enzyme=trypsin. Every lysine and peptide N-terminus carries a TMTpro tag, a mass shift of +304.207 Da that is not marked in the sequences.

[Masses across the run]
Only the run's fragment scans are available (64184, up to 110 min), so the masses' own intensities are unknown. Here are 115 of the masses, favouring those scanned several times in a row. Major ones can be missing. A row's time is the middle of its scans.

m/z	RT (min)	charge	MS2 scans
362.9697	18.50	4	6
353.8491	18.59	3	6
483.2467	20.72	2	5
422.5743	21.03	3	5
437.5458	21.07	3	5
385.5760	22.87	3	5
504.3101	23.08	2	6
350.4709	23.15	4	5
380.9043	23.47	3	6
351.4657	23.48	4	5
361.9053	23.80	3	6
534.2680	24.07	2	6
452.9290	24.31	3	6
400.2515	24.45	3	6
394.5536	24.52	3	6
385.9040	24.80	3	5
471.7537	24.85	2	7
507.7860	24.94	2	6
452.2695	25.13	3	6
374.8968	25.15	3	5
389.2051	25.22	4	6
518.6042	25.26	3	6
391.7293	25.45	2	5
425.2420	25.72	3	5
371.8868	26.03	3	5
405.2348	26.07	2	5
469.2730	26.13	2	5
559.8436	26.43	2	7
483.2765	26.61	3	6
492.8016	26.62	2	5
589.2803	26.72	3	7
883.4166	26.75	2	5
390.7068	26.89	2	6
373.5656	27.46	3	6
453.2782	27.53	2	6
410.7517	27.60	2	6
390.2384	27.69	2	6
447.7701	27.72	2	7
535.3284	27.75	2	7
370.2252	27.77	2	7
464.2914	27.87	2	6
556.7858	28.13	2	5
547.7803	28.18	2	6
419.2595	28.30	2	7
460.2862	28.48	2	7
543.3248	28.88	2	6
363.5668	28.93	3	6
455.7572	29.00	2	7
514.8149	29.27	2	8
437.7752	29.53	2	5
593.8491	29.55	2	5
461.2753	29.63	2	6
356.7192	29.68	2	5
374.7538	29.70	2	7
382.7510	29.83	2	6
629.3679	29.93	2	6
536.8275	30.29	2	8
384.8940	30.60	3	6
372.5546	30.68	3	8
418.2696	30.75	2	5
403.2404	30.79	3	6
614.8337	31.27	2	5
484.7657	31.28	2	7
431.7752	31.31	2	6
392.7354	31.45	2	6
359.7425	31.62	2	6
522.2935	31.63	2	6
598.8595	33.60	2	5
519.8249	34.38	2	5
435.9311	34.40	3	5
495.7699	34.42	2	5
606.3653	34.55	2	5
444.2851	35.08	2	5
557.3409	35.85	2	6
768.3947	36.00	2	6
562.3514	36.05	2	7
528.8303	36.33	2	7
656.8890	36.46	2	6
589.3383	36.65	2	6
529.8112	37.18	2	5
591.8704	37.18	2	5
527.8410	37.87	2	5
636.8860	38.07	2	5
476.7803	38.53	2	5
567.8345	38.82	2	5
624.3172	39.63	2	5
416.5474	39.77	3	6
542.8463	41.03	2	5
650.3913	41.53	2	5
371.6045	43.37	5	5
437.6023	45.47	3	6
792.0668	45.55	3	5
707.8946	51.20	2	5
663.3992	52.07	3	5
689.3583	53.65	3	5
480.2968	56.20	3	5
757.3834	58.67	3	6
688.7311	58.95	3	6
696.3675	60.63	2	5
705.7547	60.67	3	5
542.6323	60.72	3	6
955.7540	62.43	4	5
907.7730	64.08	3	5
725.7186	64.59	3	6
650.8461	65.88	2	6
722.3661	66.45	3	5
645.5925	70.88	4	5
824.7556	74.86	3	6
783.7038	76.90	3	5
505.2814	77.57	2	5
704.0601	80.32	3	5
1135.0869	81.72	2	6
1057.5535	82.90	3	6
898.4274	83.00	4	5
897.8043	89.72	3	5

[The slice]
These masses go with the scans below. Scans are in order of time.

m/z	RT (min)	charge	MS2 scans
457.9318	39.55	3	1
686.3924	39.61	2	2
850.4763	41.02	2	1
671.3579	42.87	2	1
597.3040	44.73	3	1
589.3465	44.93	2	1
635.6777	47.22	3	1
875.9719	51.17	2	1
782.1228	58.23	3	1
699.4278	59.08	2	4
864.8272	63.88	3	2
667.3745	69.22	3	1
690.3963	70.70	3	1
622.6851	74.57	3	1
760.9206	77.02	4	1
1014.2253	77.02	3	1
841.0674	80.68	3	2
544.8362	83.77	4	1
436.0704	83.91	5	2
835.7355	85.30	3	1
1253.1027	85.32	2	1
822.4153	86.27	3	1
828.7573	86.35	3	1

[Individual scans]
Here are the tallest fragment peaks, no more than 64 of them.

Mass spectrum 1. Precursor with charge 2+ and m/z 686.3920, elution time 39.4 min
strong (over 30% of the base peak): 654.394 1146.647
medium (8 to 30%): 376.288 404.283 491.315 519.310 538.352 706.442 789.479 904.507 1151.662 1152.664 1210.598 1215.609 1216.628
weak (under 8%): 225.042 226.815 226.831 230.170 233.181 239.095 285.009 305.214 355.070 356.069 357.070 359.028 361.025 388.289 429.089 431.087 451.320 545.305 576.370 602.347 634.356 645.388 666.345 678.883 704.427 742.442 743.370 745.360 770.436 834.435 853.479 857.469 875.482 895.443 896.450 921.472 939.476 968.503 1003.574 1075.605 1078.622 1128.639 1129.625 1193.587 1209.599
Annotation: {"y1": 451.320, "y2": 538.352, "y4": 706.442, "y5": 853.479, "y6": 968.503, "b1": 404.283, "b2": 519.310, "b3": 666.345, "b5": 834.435, "b6": 921.472, "y5-CH4SO": 789.479, "y6-CH4SO": 904.507, "b3-CH4SO": 602.347, "b5-CH4SO": 770.436, "b6-CH4SO": 857.469, "a1": 376.288, "a2": 491.315, "precursor-CH4SO++": 654.394, "whole tag": 305.214}
ID: VDM(ox)PASK, probability 0.99

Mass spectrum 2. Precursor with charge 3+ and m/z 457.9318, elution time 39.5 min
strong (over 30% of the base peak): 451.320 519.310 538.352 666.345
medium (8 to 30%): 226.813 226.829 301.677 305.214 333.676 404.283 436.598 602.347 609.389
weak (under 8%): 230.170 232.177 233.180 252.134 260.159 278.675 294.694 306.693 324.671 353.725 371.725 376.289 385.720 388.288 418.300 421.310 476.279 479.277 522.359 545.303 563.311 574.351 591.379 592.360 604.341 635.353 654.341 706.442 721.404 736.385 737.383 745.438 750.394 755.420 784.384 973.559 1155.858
The same neutral mass as scan 1, at another charge and at about the same time. Recurring here: scan 1's b1, b2, b3, y1, y2 and y4.
Annotation: {"y1": 451.320, "y2": 538.352, "y3": 609.389, "y4": 706.442, "y4++": 353.725, "b1": 404.283, "b2": 519.310, "b3": 666.345, "y3-H2O": 591.379, "y3-NH3": 592.360, "b3-CH4SO": 602.347, "a1": 376.289, "precursor-CH4SO+++": 436.598, "whole tag": 305.214}
ID: VDM(ox)PASK, probability 0.99

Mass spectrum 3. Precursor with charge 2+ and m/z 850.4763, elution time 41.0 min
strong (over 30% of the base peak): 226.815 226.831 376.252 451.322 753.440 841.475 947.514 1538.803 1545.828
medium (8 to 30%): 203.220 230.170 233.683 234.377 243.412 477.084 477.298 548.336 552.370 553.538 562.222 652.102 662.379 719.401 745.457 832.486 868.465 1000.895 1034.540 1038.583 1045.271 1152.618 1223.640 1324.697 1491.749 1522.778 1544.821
Annotation: {"y1": 451.322, "y2": 552.370, "y4": 753.440, "y5": 868.465, "y7": 1038.583, "y8": 1152.618, "y9": 1223.640, "y10": 1324.697, "b1": 376.252, "b2": 477.298, "b3": 548.336, "b4": 662.379, "b5": 719.401, "b6": 832.486, "b7": 947.514, "b8": 1034.540, "precursor-H2O++": 841.475}
ID: ATANGIDSNTK, probability 0.99

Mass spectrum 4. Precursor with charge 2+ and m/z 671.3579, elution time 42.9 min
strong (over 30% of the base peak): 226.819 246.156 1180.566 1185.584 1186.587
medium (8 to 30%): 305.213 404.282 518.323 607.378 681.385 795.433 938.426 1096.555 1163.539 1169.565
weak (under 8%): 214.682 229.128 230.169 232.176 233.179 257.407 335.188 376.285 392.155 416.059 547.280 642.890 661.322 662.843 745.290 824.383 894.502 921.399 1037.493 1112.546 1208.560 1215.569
Annotation: {"y2": 246.156, "y5": 547.280, "y6": 661.322, "y7": 824.383, "y8": 938.426, "b1": 404.282, "b2": 518.323, "b3": 681.385, "b4": 795.433, "b5": 894.502, "b7": 1096.555, "y2-NH3": 229.128, "y8-NH3": 921.399, "a1": 376.285, "precursor-NH3++": 662.843, "int. NYN": 392.155, "whole tag": 305.213}
ID: VNYNVSN(deam)AR, probability 0.99

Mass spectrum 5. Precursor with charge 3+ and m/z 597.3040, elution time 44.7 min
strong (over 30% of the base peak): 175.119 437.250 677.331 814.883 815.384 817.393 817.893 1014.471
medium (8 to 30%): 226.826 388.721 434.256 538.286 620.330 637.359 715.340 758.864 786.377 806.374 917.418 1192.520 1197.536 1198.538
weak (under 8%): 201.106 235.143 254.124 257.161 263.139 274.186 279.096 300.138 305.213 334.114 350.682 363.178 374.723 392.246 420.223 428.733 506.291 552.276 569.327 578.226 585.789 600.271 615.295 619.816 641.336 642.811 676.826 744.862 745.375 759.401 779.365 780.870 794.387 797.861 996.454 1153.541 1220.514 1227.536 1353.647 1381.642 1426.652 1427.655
Annotation: {"y1": 175.119, "y2": 274.186, "y3": 437.250, "y4": 552.276, "y5": 715.340, "y6": 786.377, "y7": 917.418, "y8": 1014.471, "y9++": 585.789, "y10++": 642.811, "b1": 392.246, "b2": 506.291, "b3": 620.330, "b4++": 388.721, "b7++": 538.286, "b8++": 619.816, "b9": 1353.647, "b9++": 677.331, "b10++": 758.864, "y2-NH3": 257.161, "y3-NH3": 420.223, "y8-H2O": 996.454, "y9-NH3": 1153.541, "y11-NH3": 1381.642, "b4-NH3": 759.401, "b5-NH3++": 428.733, "int. YV-CO": 235.143, "int. YV": 263.139, "int. YD": 279.096, "int. PMA": 300.138, "int. PMAYD": 578.226, "whole tag": 305.213}
ID: SNNRPMAYDYVR, probability 0.99

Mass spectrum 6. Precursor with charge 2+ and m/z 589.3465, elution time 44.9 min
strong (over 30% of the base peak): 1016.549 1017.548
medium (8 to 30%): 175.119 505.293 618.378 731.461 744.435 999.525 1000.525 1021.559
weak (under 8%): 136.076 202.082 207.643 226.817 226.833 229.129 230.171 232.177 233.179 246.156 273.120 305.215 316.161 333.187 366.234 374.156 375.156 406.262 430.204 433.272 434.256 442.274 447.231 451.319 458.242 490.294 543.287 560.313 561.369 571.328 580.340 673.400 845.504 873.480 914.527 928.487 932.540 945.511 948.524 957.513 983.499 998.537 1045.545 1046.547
Annotation: {"y1": 175.119, "y2": 246.156, "y3": 333.187, "y4": 447.231, "y5": 560.313, "y6": 673.400, "y7": 744.435, "b1": 434.256, "b2": 505.293, "b3": 618.378, "b4": 731.461, "b5": 845.504, "b6": 932.540, "y2-NH3": 229.129, "y3-NH3": 316.161, "y4-NH3": 430.204, "y5-NH3": 543.287, "b6-H2O": 914.527, "a1": 406.262, "precursor-H2O++": 580.340, "int. NSA": 273.120, "whole tag": 305.215}
ID: EAIINSAR, probability 0.99

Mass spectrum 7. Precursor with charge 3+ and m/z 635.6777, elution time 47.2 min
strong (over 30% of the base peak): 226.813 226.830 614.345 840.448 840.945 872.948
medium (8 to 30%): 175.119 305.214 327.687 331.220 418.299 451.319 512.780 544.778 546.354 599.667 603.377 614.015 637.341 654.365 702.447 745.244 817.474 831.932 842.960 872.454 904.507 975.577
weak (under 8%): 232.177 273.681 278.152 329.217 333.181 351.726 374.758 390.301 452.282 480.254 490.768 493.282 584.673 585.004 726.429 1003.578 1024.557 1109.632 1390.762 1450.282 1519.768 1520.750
Annotation: {"y1": 175.119, "y2": 331.220, "y5": 654.365, "y5++": 327.687, "y9++": 544.778, "b1": 418.299, "b2": 546.354, "b3": 603.377, "b4": 702.447, "b5": 817.474, "b6": 904.507, "b7": 1003.578, "y5-NH3": 637.341, "y9-CH4SO": 1024.557, "y9-CH4SO++": 512.780, "a1": 390.301, "a7": 975.577, "precursor-CH4SO+++": 614.345, "int. PPER": 480.254, "whole tag": 305.214}
ID: LQGVDSVM(ox)TPPERR, probability 0.99

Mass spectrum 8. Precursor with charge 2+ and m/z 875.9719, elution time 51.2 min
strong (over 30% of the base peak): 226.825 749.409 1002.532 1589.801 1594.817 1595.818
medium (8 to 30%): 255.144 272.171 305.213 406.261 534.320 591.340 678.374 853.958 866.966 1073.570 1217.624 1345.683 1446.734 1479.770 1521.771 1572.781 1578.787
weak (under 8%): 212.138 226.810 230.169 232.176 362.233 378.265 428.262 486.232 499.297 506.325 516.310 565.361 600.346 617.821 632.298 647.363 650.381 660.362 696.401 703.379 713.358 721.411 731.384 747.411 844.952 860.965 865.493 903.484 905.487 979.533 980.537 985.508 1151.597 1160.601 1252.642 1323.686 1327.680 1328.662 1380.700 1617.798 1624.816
Annotation: {"y2": 272.171, "y4": 428.262, "y5": 499.297, "y6": 600.346, "y7": 747.411, "y9": 905.487, "y10": 1002.532, "y11": 1073.570, "y12": 1160.601, "y13": 1217.624, "y14": 1345.683, "b1": 406.261, "b2": 534.320, "b3": 591.340, "b4": 678.374, "b5": 749.409, "b7": 903.484, "b9": 1151.597, "b10": 1252.642, "b11": 1323.686, "b12": 1380.700, "b13": 1479.770, "y2-NH3": 255.144, "y10-NH3": 985.508, "y14-H2O": 1327.680, "y14-NH3": 1328.662, "b2-H2O": 516.310, "b4-H2O": 660.362, "a1": 378.265, "a2": 506.325, "a4": 650.381, "a5": 721.411, "precursor-H2O++": 866.966, "whole tag": 305.213}
ID: TQGSAPGTFTAGVPR, probability 0.99

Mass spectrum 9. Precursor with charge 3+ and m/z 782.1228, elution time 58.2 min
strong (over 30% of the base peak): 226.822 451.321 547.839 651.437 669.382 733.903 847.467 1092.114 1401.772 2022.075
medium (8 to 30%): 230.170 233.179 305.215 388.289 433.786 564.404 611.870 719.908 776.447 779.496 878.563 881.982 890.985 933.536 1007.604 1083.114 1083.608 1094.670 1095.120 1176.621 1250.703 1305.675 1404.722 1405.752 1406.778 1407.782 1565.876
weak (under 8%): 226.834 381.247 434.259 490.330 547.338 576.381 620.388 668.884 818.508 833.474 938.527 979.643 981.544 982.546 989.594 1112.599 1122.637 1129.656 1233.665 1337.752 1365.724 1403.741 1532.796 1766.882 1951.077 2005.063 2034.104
Annotation: {"y1": 451.321, "y2": 564.404, "y3": 651.437, "y4": 779.496, "y5": 878.563, "y6": 1007.604, "y7": 1122.637, "y8": 1250.703, "y9": 1365.724, "b2++": 433.786, "b3": 979.643, "b3++": 490.330, "b4": 1094.670, "b4++": 547.839, "b5++": 611.870, "b6": 1337.752, "b6++": 669.382, "b7++": 733.903, "b8": 1565.876, "b9++": 847.467, "b10++": 890.985, "y4-H2O++": 381.247, "y6-H2O": 989.594, "y8-NH3": 1233.665, "b10-H2O++": 881.982, "b11-H2O++": 938.527, "precursor-NH3+++": 776.447, "whole tag": 305.215}
ID: KELDQDEVQSLK, probability 0.99

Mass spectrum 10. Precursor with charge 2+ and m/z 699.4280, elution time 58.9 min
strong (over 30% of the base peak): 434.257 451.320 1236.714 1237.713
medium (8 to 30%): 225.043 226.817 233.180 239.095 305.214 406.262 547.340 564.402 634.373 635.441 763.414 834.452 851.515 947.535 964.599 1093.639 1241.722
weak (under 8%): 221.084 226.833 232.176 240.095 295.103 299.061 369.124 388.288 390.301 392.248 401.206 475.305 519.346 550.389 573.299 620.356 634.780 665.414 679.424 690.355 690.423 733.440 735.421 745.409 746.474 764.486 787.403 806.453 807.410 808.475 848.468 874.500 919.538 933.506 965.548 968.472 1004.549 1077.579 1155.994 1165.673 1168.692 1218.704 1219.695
Annotation: {"y1": 451.320, "y2": 564.402, "y3": 635.441, "y4": 764.486, "y5": 851.515, "y6": 964.599, "b1": 434.257, "b2": 547.340, "b3": 634.373, "b4": 763.414, "b5": 834.452, "b6": 947.535, "y4-H2O": 746.474, "b4-H2O": 745.409, "a1": 406.262, "a2": 519.346, "a4": 735.421, "a5": 806.453, "a6": 919.538, "precursor-H2O++": 690.423, "int. ISEA": 401.206, "whole tag": 305.214}
ID: EISEALK, probability 0.99

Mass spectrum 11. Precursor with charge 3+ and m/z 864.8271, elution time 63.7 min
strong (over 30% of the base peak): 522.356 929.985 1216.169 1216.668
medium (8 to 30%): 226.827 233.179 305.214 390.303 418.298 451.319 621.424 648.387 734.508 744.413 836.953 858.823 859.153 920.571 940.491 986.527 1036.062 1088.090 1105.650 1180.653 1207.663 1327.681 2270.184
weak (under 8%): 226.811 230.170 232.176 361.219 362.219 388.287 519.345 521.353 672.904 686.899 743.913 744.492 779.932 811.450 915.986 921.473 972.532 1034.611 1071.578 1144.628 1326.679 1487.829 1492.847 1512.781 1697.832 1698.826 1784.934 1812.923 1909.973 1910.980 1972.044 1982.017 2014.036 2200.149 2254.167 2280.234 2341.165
Annotation: {"y1": 451.319, "y2": 522.356, "y3": 621.424, "y4": 734.508, "y6": 920.571, "y7": 1034.611, "y8": 1105.650, "y14++": 1088.090, "b1": 418.298, "b2": 519.345, "b3": 648.387, "b4": 811.450, "b5": 940.491, "b6++": 686.899, "b7": 1487.829, "b7++": 744.413, "b8++": 779.932, "b9++": 836.953, "b11++": 929.985, "b12": 1972.044, "b12++": 986.527, "b13++": 1036.062, "b14++": 1071.578, "b11-NH3++": 921.473, "a1": 390.303, "precursor-H2O+++": 858.823, "precursor-NH3+++": 859.153, "whole tag": 305.214}
ID: ITEYEKDANGELVAK, probability 0.99

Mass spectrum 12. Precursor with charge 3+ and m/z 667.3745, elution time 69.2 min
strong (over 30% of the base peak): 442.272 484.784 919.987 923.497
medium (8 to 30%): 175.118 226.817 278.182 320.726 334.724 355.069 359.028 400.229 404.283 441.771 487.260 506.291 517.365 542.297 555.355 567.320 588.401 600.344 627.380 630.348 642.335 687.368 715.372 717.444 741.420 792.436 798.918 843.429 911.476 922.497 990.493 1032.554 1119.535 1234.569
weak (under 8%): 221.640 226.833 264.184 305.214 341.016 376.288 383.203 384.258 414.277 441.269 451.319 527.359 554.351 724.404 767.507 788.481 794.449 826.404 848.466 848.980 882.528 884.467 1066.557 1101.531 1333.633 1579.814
Annotation: {"y1": 175.118, "y5": 627.380, "y6": 741.420, "y8++": 484.784, "y9++": 542.297, "y11++": 642.335, "y14++": 798.918, "b1": 404.283, "b2": 517.365, "b3": 588.401, "b4": 717.444, "b5": 788.481, "b7": 1032.554, "b9++": 630.348, "b10++": 687.368, "b12++": 792.436, "b13++": 848.980, "y9-NH3": 1066.557, "y14-NH3": 1579.814, "a1": 376.288, "whole tag": 305.214}
ID: VLAEAEDARNPLLER, probability 0.99
Probably co-isolated: HILVDEFQDISPQR (3+), giving y3 400.229, y4 487.260, b2 555.355, y5 600.344, y6 715.372, b4 767.507, y7 843.429, b5 882.528, y8 990.493, y9 1119.535, y10 1234.569, y11 1333.633

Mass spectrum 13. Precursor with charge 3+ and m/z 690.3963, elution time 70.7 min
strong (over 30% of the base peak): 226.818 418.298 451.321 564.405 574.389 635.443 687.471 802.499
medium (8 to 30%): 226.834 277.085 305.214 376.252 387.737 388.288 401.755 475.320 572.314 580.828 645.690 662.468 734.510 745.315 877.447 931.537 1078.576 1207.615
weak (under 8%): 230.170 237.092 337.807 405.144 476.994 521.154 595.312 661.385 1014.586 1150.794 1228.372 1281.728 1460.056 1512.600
Annotation: {"y1": 451.321, "y2": 564.405, "y3": 635.443, "y4": 734.510, "b1": 376.252, "b2": 475.320, "b3": 574.389, "b4": 687.471, "b5": 802.499, "b6": 931.537, "b7": 1078.576, "b8": 1207.615, "b7-CH4SO": 1014.586, "int. EM(ox)": 277.085, "int. M(ox)EQ": 405.144, "int. DEM(ox)E": 521.154, "whole tag": 305.214}
ID: AVVLDEM(ox)EQVALK, probability 0.99

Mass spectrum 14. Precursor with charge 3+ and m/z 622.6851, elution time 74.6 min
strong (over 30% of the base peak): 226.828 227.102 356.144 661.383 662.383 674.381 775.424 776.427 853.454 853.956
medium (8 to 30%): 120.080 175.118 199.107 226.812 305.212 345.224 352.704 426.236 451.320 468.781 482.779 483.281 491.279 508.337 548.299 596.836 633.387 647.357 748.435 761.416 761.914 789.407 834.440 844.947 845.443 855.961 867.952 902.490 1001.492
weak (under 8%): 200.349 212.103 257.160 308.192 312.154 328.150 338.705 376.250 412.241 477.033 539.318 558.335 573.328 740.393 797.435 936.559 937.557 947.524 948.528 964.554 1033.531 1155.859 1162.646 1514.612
Annotation: {"y1": 175.118, "y3": 345.224, "y5": 573.328, "y6": 674.381, "y7": 789.407, "y8": 902.490, "y10": 1162.646, "b4++": 352.704, "b5++": 426.236, "b6": 964.554, "b6++": 482.779, "b7++": 539.318, "b8++": 596.836, "b9++": 647.357, "b11++": 761.416, "y2-NH3": 257.160, "b3-NH3": 558.335, "b5-NH3": 834.440, "b6-NH3": 947.524, "a6": 936.559, "imm. F": 120.080, "whole tag": 305.212, "b6++ iso1": 483.281, "b11++ iso1": 761.914, "b6-NH3 iso1": 948.528}
ID: RGGEFIIDTVEAVR, probability 0.99

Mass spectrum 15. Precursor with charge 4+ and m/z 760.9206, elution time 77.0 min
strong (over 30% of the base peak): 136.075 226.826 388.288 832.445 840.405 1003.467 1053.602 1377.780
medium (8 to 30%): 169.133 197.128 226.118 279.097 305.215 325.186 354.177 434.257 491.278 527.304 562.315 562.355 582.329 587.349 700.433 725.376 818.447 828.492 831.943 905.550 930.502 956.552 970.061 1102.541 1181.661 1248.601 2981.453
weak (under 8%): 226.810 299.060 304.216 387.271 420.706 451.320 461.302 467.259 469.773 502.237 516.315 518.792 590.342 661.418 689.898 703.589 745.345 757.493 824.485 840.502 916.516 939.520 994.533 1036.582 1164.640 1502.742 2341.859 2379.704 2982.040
Annotation: {"y3": 387.271, "y4": 516.315, "y5": 587.349, "y6": 700.433, "y7": 828.492, "y8": 956.552, "y9": 1053.602, "y9++": 527.304, "y10": 1181.661, "y12": 1377.780, "y13++": 905.550, "y14++": 970.061, "b1": 434.257, "b2": 491.278, "b3": 562.315, "b4": 725.376, "b5": 840.405, "b6": 1003.467, "b7": 1102.541, "b9++": 832.445, "b11++": 930.502, "b12++": 994.533, "y8-NH3": 939.520, "y8-H2O++": 469.773, "y9-NH3": 1036.582, "y9-NH3++": 518.792, "y10-NH3": 1164.640, "y10-H2O++": 582.329, "int. PV-CO": 169.133, "int. PV": 197.128, "int. QP": 226.118, "int. YD": 279.097, "int. PVQ": 325.186, "int. QPQ": 354.177, "int. PQQL": 467.259, "int. EK": 562.355, "int. VEK": 661.418, "int. YVEK": 824.485, "imm. Y": 136.075, "whole tag": 305.215}
ID: EGAYDYVEKPVQPQQLAEIVR, probability 0.99

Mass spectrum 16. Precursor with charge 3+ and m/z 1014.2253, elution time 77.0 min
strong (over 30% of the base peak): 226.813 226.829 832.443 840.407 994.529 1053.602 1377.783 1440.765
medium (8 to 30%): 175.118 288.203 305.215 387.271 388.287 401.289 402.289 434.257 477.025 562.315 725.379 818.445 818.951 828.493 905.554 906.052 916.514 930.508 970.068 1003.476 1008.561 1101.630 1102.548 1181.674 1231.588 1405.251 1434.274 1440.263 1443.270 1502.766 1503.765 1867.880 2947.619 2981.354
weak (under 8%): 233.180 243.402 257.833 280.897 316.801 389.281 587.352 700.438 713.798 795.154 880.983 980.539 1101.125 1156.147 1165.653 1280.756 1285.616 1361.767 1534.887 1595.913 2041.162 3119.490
The same neutral mass as scan 15, at another charge and at about the same time. Recurring here: scan 15's y5, y6, y7, y9, y10, y12, y13++ and y14++.
Annotation: {"y1": 175.118, "y3": 387.271, "y5": 587.352, "y6": 700.438, "y7": 828.493, "y9": 1053.602, "y10": 1181.674, "y11": 1280.756, "y12": 1377.783, "y13++": 905.554, "y14++": 970.068, "y16++": 1101.125, "b1": 434.257, "b3": 562.315, "b4": 725.379, "b5": 840.407, "b6": 1003.476, "b7": 1102.548, "b8": 1231.588, "b9++": 832.443, "b10++": 880.983, "b11++": 930.508, "b12++": 994.529, "precursor-NH3+++": 1008.561, "whole tag": 305.215, "y13++ iso1": 906.052}
ID: EGAYDYVEKPVQPQQLAEIVR, probability 0.99

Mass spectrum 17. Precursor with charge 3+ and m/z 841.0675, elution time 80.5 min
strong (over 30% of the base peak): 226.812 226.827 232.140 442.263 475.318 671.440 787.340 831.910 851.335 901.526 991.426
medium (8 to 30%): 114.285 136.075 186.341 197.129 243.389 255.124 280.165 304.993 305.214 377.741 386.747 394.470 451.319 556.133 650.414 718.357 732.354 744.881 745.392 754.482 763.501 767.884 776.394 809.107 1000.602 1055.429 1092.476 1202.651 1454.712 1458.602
Annotation: {"y2": 232.140, "y7": 851.335, "y9": 1055.429, "b2": 475.318, "b4": 671.440, "b6": 901.526, "b7": 1000.602, "b9": 1202.651, "y7-CH4SO": 787.340, "y9-CH4SO": 991.426, "y10-CH4SO": 1092.476, "b5-H2O": 754.482, "imm. Y": 136.075, "whole tag": 305.214}
ID: GLPVTEVSDYTGFPEMM(ox)DGR, probability 0.45; alternatively GLPVTEVSDYTGFPEM(ox)MDGR, probability 0.45
Positional isomers that this scan does not fully resolve.

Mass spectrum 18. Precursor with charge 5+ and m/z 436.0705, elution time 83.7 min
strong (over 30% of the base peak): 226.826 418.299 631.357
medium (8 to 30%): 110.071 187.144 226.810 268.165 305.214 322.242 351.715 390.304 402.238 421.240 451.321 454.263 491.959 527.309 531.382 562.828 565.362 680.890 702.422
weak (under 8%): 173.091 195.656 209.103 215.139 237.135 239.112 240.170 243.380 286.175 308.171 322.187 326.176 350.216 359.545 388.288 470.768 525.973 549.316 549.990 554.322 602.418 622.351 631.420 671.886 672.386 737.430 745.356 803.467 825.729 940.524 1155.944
Annotation: {"y1": 451.321, "y2": 565.362, "y3": 702.422, "y3++": 351.715, "y4": 803.467, "y4++": 402.238, "y5": 940.524, "y5++": 470.768, "y6++": 527.309, "y7++": 562.828, "y8++": 631.357, "y8+++": 421.240, "y9++": 680.890, "y9+++": 454.263, "y10++": 737.430, "y10+++": 491.959, "y12+++": 549.316, "b1": 418.299, "b2": 531.382, "b3": 602.418, "y8-H2O++": 622.351, "y9-H2O++": 671.886, "y9-NH3++": 672.386, "a1": 390.304, "int. AT": 173.091, "int. TL-CO": 187.144, "int. HA": 209.103, "int. TL": 215.139, "int. VH": 237.135, "int. HT": 239.112, "int. LAT-H2O": 268.165, "int. LAT": 286.175, "int. VHA": 308.171, "int. HAL": 322.187, "int. LVH": 350.216, "imm. H": 110.071, "whole tag": 305.214}
ID: ILATLVHALHTHNK, probability 0.99

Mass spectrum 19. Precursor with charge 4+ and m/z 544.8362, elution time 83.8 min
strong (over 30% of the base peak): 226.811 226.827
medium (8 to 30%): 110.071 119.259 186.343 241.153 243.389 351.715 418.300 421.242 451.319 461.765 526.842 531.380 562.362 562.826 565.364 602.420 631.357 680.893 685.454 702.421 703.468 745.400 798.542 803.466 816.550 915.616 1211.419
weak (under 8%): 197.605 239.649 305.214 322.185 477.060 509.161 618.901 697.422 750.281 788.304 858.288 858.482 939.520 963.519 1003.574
Same neutral mass as scan 18, in a different charge state and at about the same time. Shared peaks include scan 18's y2, y3, y3++, y4, y7++, y8++, y8+++ and y9++.
Annotation: {"y1": 451.319, "y2": 565.364, "y3": 702.421, "y3++": 351.715, "y4": 803.466, "y7++": 562.826, "y8++": 631.357, "y8+++": 421.242, "y9++": 680.893, "b1": 418.300, "b2": 531.380, "b3": 602.420, "b4": 703.468, "b5": 816.550, "b6": 915.616, "b7++": 526.842, "b8++": 562.362, "b9++": 618.901, "y5-H2O++": 461.765, "b4-H2O": 685.454, "b5-H2O": 798.542, "int. HAL": 322.185, "imm. H": 110.071, "whole tag": 305.214}
ID: ILATLVHALHTHNK, probability 0.99

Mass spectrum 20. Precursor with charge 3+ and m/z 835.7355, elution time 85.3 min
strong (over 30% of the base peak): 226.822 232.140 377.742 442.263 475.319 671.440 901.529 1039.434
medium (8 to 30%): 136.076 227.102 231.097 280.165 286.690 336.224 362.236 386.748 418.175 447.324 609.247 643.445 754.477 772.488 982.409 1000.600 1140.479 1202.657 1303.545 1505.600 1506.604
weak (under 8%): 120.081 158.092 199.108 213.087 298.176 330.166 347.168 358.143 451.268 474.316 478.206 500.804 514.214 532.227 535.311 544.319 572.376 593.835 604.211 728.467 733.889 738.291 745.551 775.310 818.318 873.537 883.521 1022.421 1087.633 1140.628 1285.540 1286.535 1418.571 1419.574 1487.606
Annotation: {"y2": 232.140, "y3": 347.168, "y4": 478.206, "y5": 609.247, "y6": 738.291, "y7++": 418.175, "y8": 982.409, "y9": 1039.434, "y10": 1140.479, "y11": 1303.545, "y12": 1418.571, "y13": 1505.600, "b1": 362.236, "b2": 475.319, "b3": 572.376, "b4": 671.440, "b5": 772.488, "b6": 901.529, "b7": 1000.600, "b8": 1087.633, "b9": 1202.657, "y1-NH3": 158.092, "y7-NH3": 818.318, "y11-H2O": 1285.540, "b5-H2O": 754.477, "b6-H2O": 883.521, "a2": 447.324, "a4": 643.445, "a6": 873.537, "int. PE-CO": 199.108, "int. TE-H2O": 213.087, "int. PE": 227.102, "int. TE": 231.097, "int. PVT-H2O": 280.165, "int. PVT": 298.176, "int. VTE": 330.166, "int. PEM": 358.143, "int. PEMMD": 604.211, "imm. F": 120.081, "imm. Y": 136.076, "y11-H2O iso1": 1286.535, "y12 iso1": 1419.574, "y13 iso1": 1506.604}
ID: GLPVTEVSDYTGFPEMMDGR, probability 0.99

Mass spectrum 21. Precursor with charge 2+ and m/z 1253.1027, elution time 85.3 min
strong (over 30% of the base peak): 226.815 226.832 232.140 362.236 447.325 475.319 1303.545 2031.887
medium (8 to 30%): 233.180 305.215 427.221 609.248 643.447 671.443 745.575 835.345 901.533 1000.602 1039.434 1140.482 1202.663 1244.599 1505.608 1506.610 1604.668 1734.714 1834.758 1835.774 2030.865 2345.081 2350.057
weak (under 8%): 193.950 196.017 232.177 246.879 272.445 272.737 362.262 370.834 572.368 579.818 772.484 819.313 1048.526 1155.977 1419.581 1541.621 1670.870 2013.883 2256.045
Same neutral mass as scan 20, in a different charge state and at about the same time. The peaks in common include that scan's b7, b9, y2, y5, y9, y10, y11 and y13.
Annotation: {"y2": 232.140, "y5": 609.248, "y7": 835.345, "y9": 1039.434, "y10": 1140.482, "y11": 1303.545, "y13": 1505.608, "y14": 1604.668, "y16": 1834.758, "y18": 2030.865, "b1": 362.236, "b2": 475.319, "b3": 572.368, "b4": 671.443, "b5": 772.484, "b6": 901.533, "b7": 1000.602, "b9": 1202.663, "b13": 1670.870, "b18-H2O": 2256.045, "a2": 447.325, "a4": 643.447, "precursor-NH3++": 1244.599, "int. PVTE": 427.221, "whole tag": 305.215, "y13 iso1": 1506.610, "y16 iso1": 1835.774}
ID: GLPVTEVSDYTGFPEMMDGR, probability 0.99

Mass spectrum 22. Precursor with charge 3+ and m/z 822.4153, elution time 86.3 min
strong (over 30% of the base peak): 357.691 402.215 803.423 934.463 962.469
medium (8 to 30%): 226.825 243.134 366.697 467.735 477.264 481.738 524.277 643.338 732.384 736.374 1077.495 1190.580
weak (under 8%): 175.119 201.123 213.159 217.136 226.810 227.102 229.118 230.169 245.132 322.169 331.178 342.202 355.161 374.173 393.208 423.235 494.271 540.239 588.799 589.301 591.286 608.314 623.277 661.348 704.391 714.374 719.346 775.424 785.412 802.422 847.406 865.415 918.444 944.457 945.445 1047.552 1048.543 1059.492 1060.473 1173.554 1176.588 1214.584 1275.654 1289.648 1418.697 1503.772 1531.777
Annotation: {"y1": 175.119, "y3": 423.235, "y4": 494.271, "y5": 608.314, "y6": 736.374, "y7": 865.415, "y8": 962.469, "y8++": 481.738, "y9": 1077.495, "y10": 1190.580, "y11": 1289.648, "y12": 1418.697, "y13": 1531.777, "b2": 477.264, "b4": 661.348, "b5": 732.384, "b6": 803.423, "b7": 934.463, "b8": 1047.552, "b9": 1176.588, "b10": 1275.654, "b12": 1503.772, "y5-NH3": 591.286, "y6-NH3": 719.346, "y7-H2O": 847.406, "y8-H2O": 944.457, "y8-NH3": 945.445, "y9-H2O": 1059.492, "y9-NH3": 1060.473, "y10-NH3": 1173.554, "b4-H2O": 643.338, "b5-H2O": 714.374, "b6-H2O": 785.412, "a5": 704.391, "a6": 775.424, "int. EV-CO": 201.123, "int. VL": 213.159, "int. ML-CO": 217.136, "int. PE": 227.102, "int. EV": 229.118, "int. LE": 243.134, "int. ML": 245.132, "int. LEV": 342.202, "int. PEQ": 355.161, "int. MLE": 374.173, "int. PEQNA": 540.239}
ID: GDPSAAMLEVLDPEQNATFR, probability 0.99

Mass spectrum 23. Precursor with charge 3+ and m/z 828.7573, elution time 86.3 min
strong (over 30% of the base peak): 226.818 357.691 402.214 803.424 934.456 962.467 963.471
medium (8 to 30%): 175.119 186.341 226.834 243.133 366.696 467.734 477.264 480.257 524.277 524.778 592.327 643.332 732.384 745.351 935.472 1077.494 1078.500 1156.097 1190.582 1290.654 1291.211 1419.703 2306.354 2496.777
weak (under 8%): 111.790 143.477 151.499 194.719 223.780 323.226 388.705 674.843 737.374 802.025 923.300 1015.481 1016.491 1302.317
Annotation: {"y1": 175.119, "y8": 962.467, "y9": 1077.494, "y10": 1190.582, "b2": 477.264, "b5": 732.384, "b6": 803.424, "b4-H2O": 643.332, "y8 iso1": 963.471, "y9 iso1": 1078.500}
ID: GDPSAAM(ox)LEVLDPEQNATFR via the M+3 peak, probability 0.90

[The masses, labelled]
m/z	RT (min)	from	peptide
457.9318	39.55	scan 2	VDM(ox)PASK
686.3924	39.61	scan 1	VDM(ox)PASK
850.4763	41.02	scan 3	ATANGIDSNTK
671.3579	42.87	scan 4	VNYNVSN(deam)AR
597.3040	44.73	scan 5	SNNRPMAYDYVR
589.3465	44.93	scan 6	EAIINSAR
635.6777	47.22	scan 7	LQGVDSVM(ox)TPPERR
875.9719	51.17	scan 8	TQGSAPGTFTAGVPR
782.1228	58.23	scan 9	KELDQDEVQSLK
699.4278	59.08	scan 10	EISEALK
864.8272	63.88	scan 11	ITEYEKDANGELVAK
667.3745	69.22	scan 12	VLAEAEDARNPLLER
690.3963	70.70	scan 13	AVVLDEM(ox)EQVALK
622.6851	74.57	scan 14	RGGEFIIDTVEAVR
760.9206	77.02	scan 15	EGAYDYVEKPVQPQQLAEIVR
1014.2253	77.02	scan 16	EGAYDYVEKPVQPQQLAEIVR
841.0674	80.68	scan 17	GLPVTEVSDYTGFPEMM(ox)DGR (site uncertain)
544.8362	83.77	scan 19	ILATLVHALHTHNK
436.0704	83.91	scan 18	ILATLVHALHTHNK
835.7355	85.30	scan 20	GLPVTEVSDYTGFPEMMDGR
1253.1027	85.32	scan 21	GLPVTEVSDYTGFPEMMDGR
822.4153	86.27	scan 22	GDPSAAMLEVLDPEQNATFR
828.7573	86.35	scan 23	GDPSAAM(ox)LEVLDPEQNATFR via the M+3 peak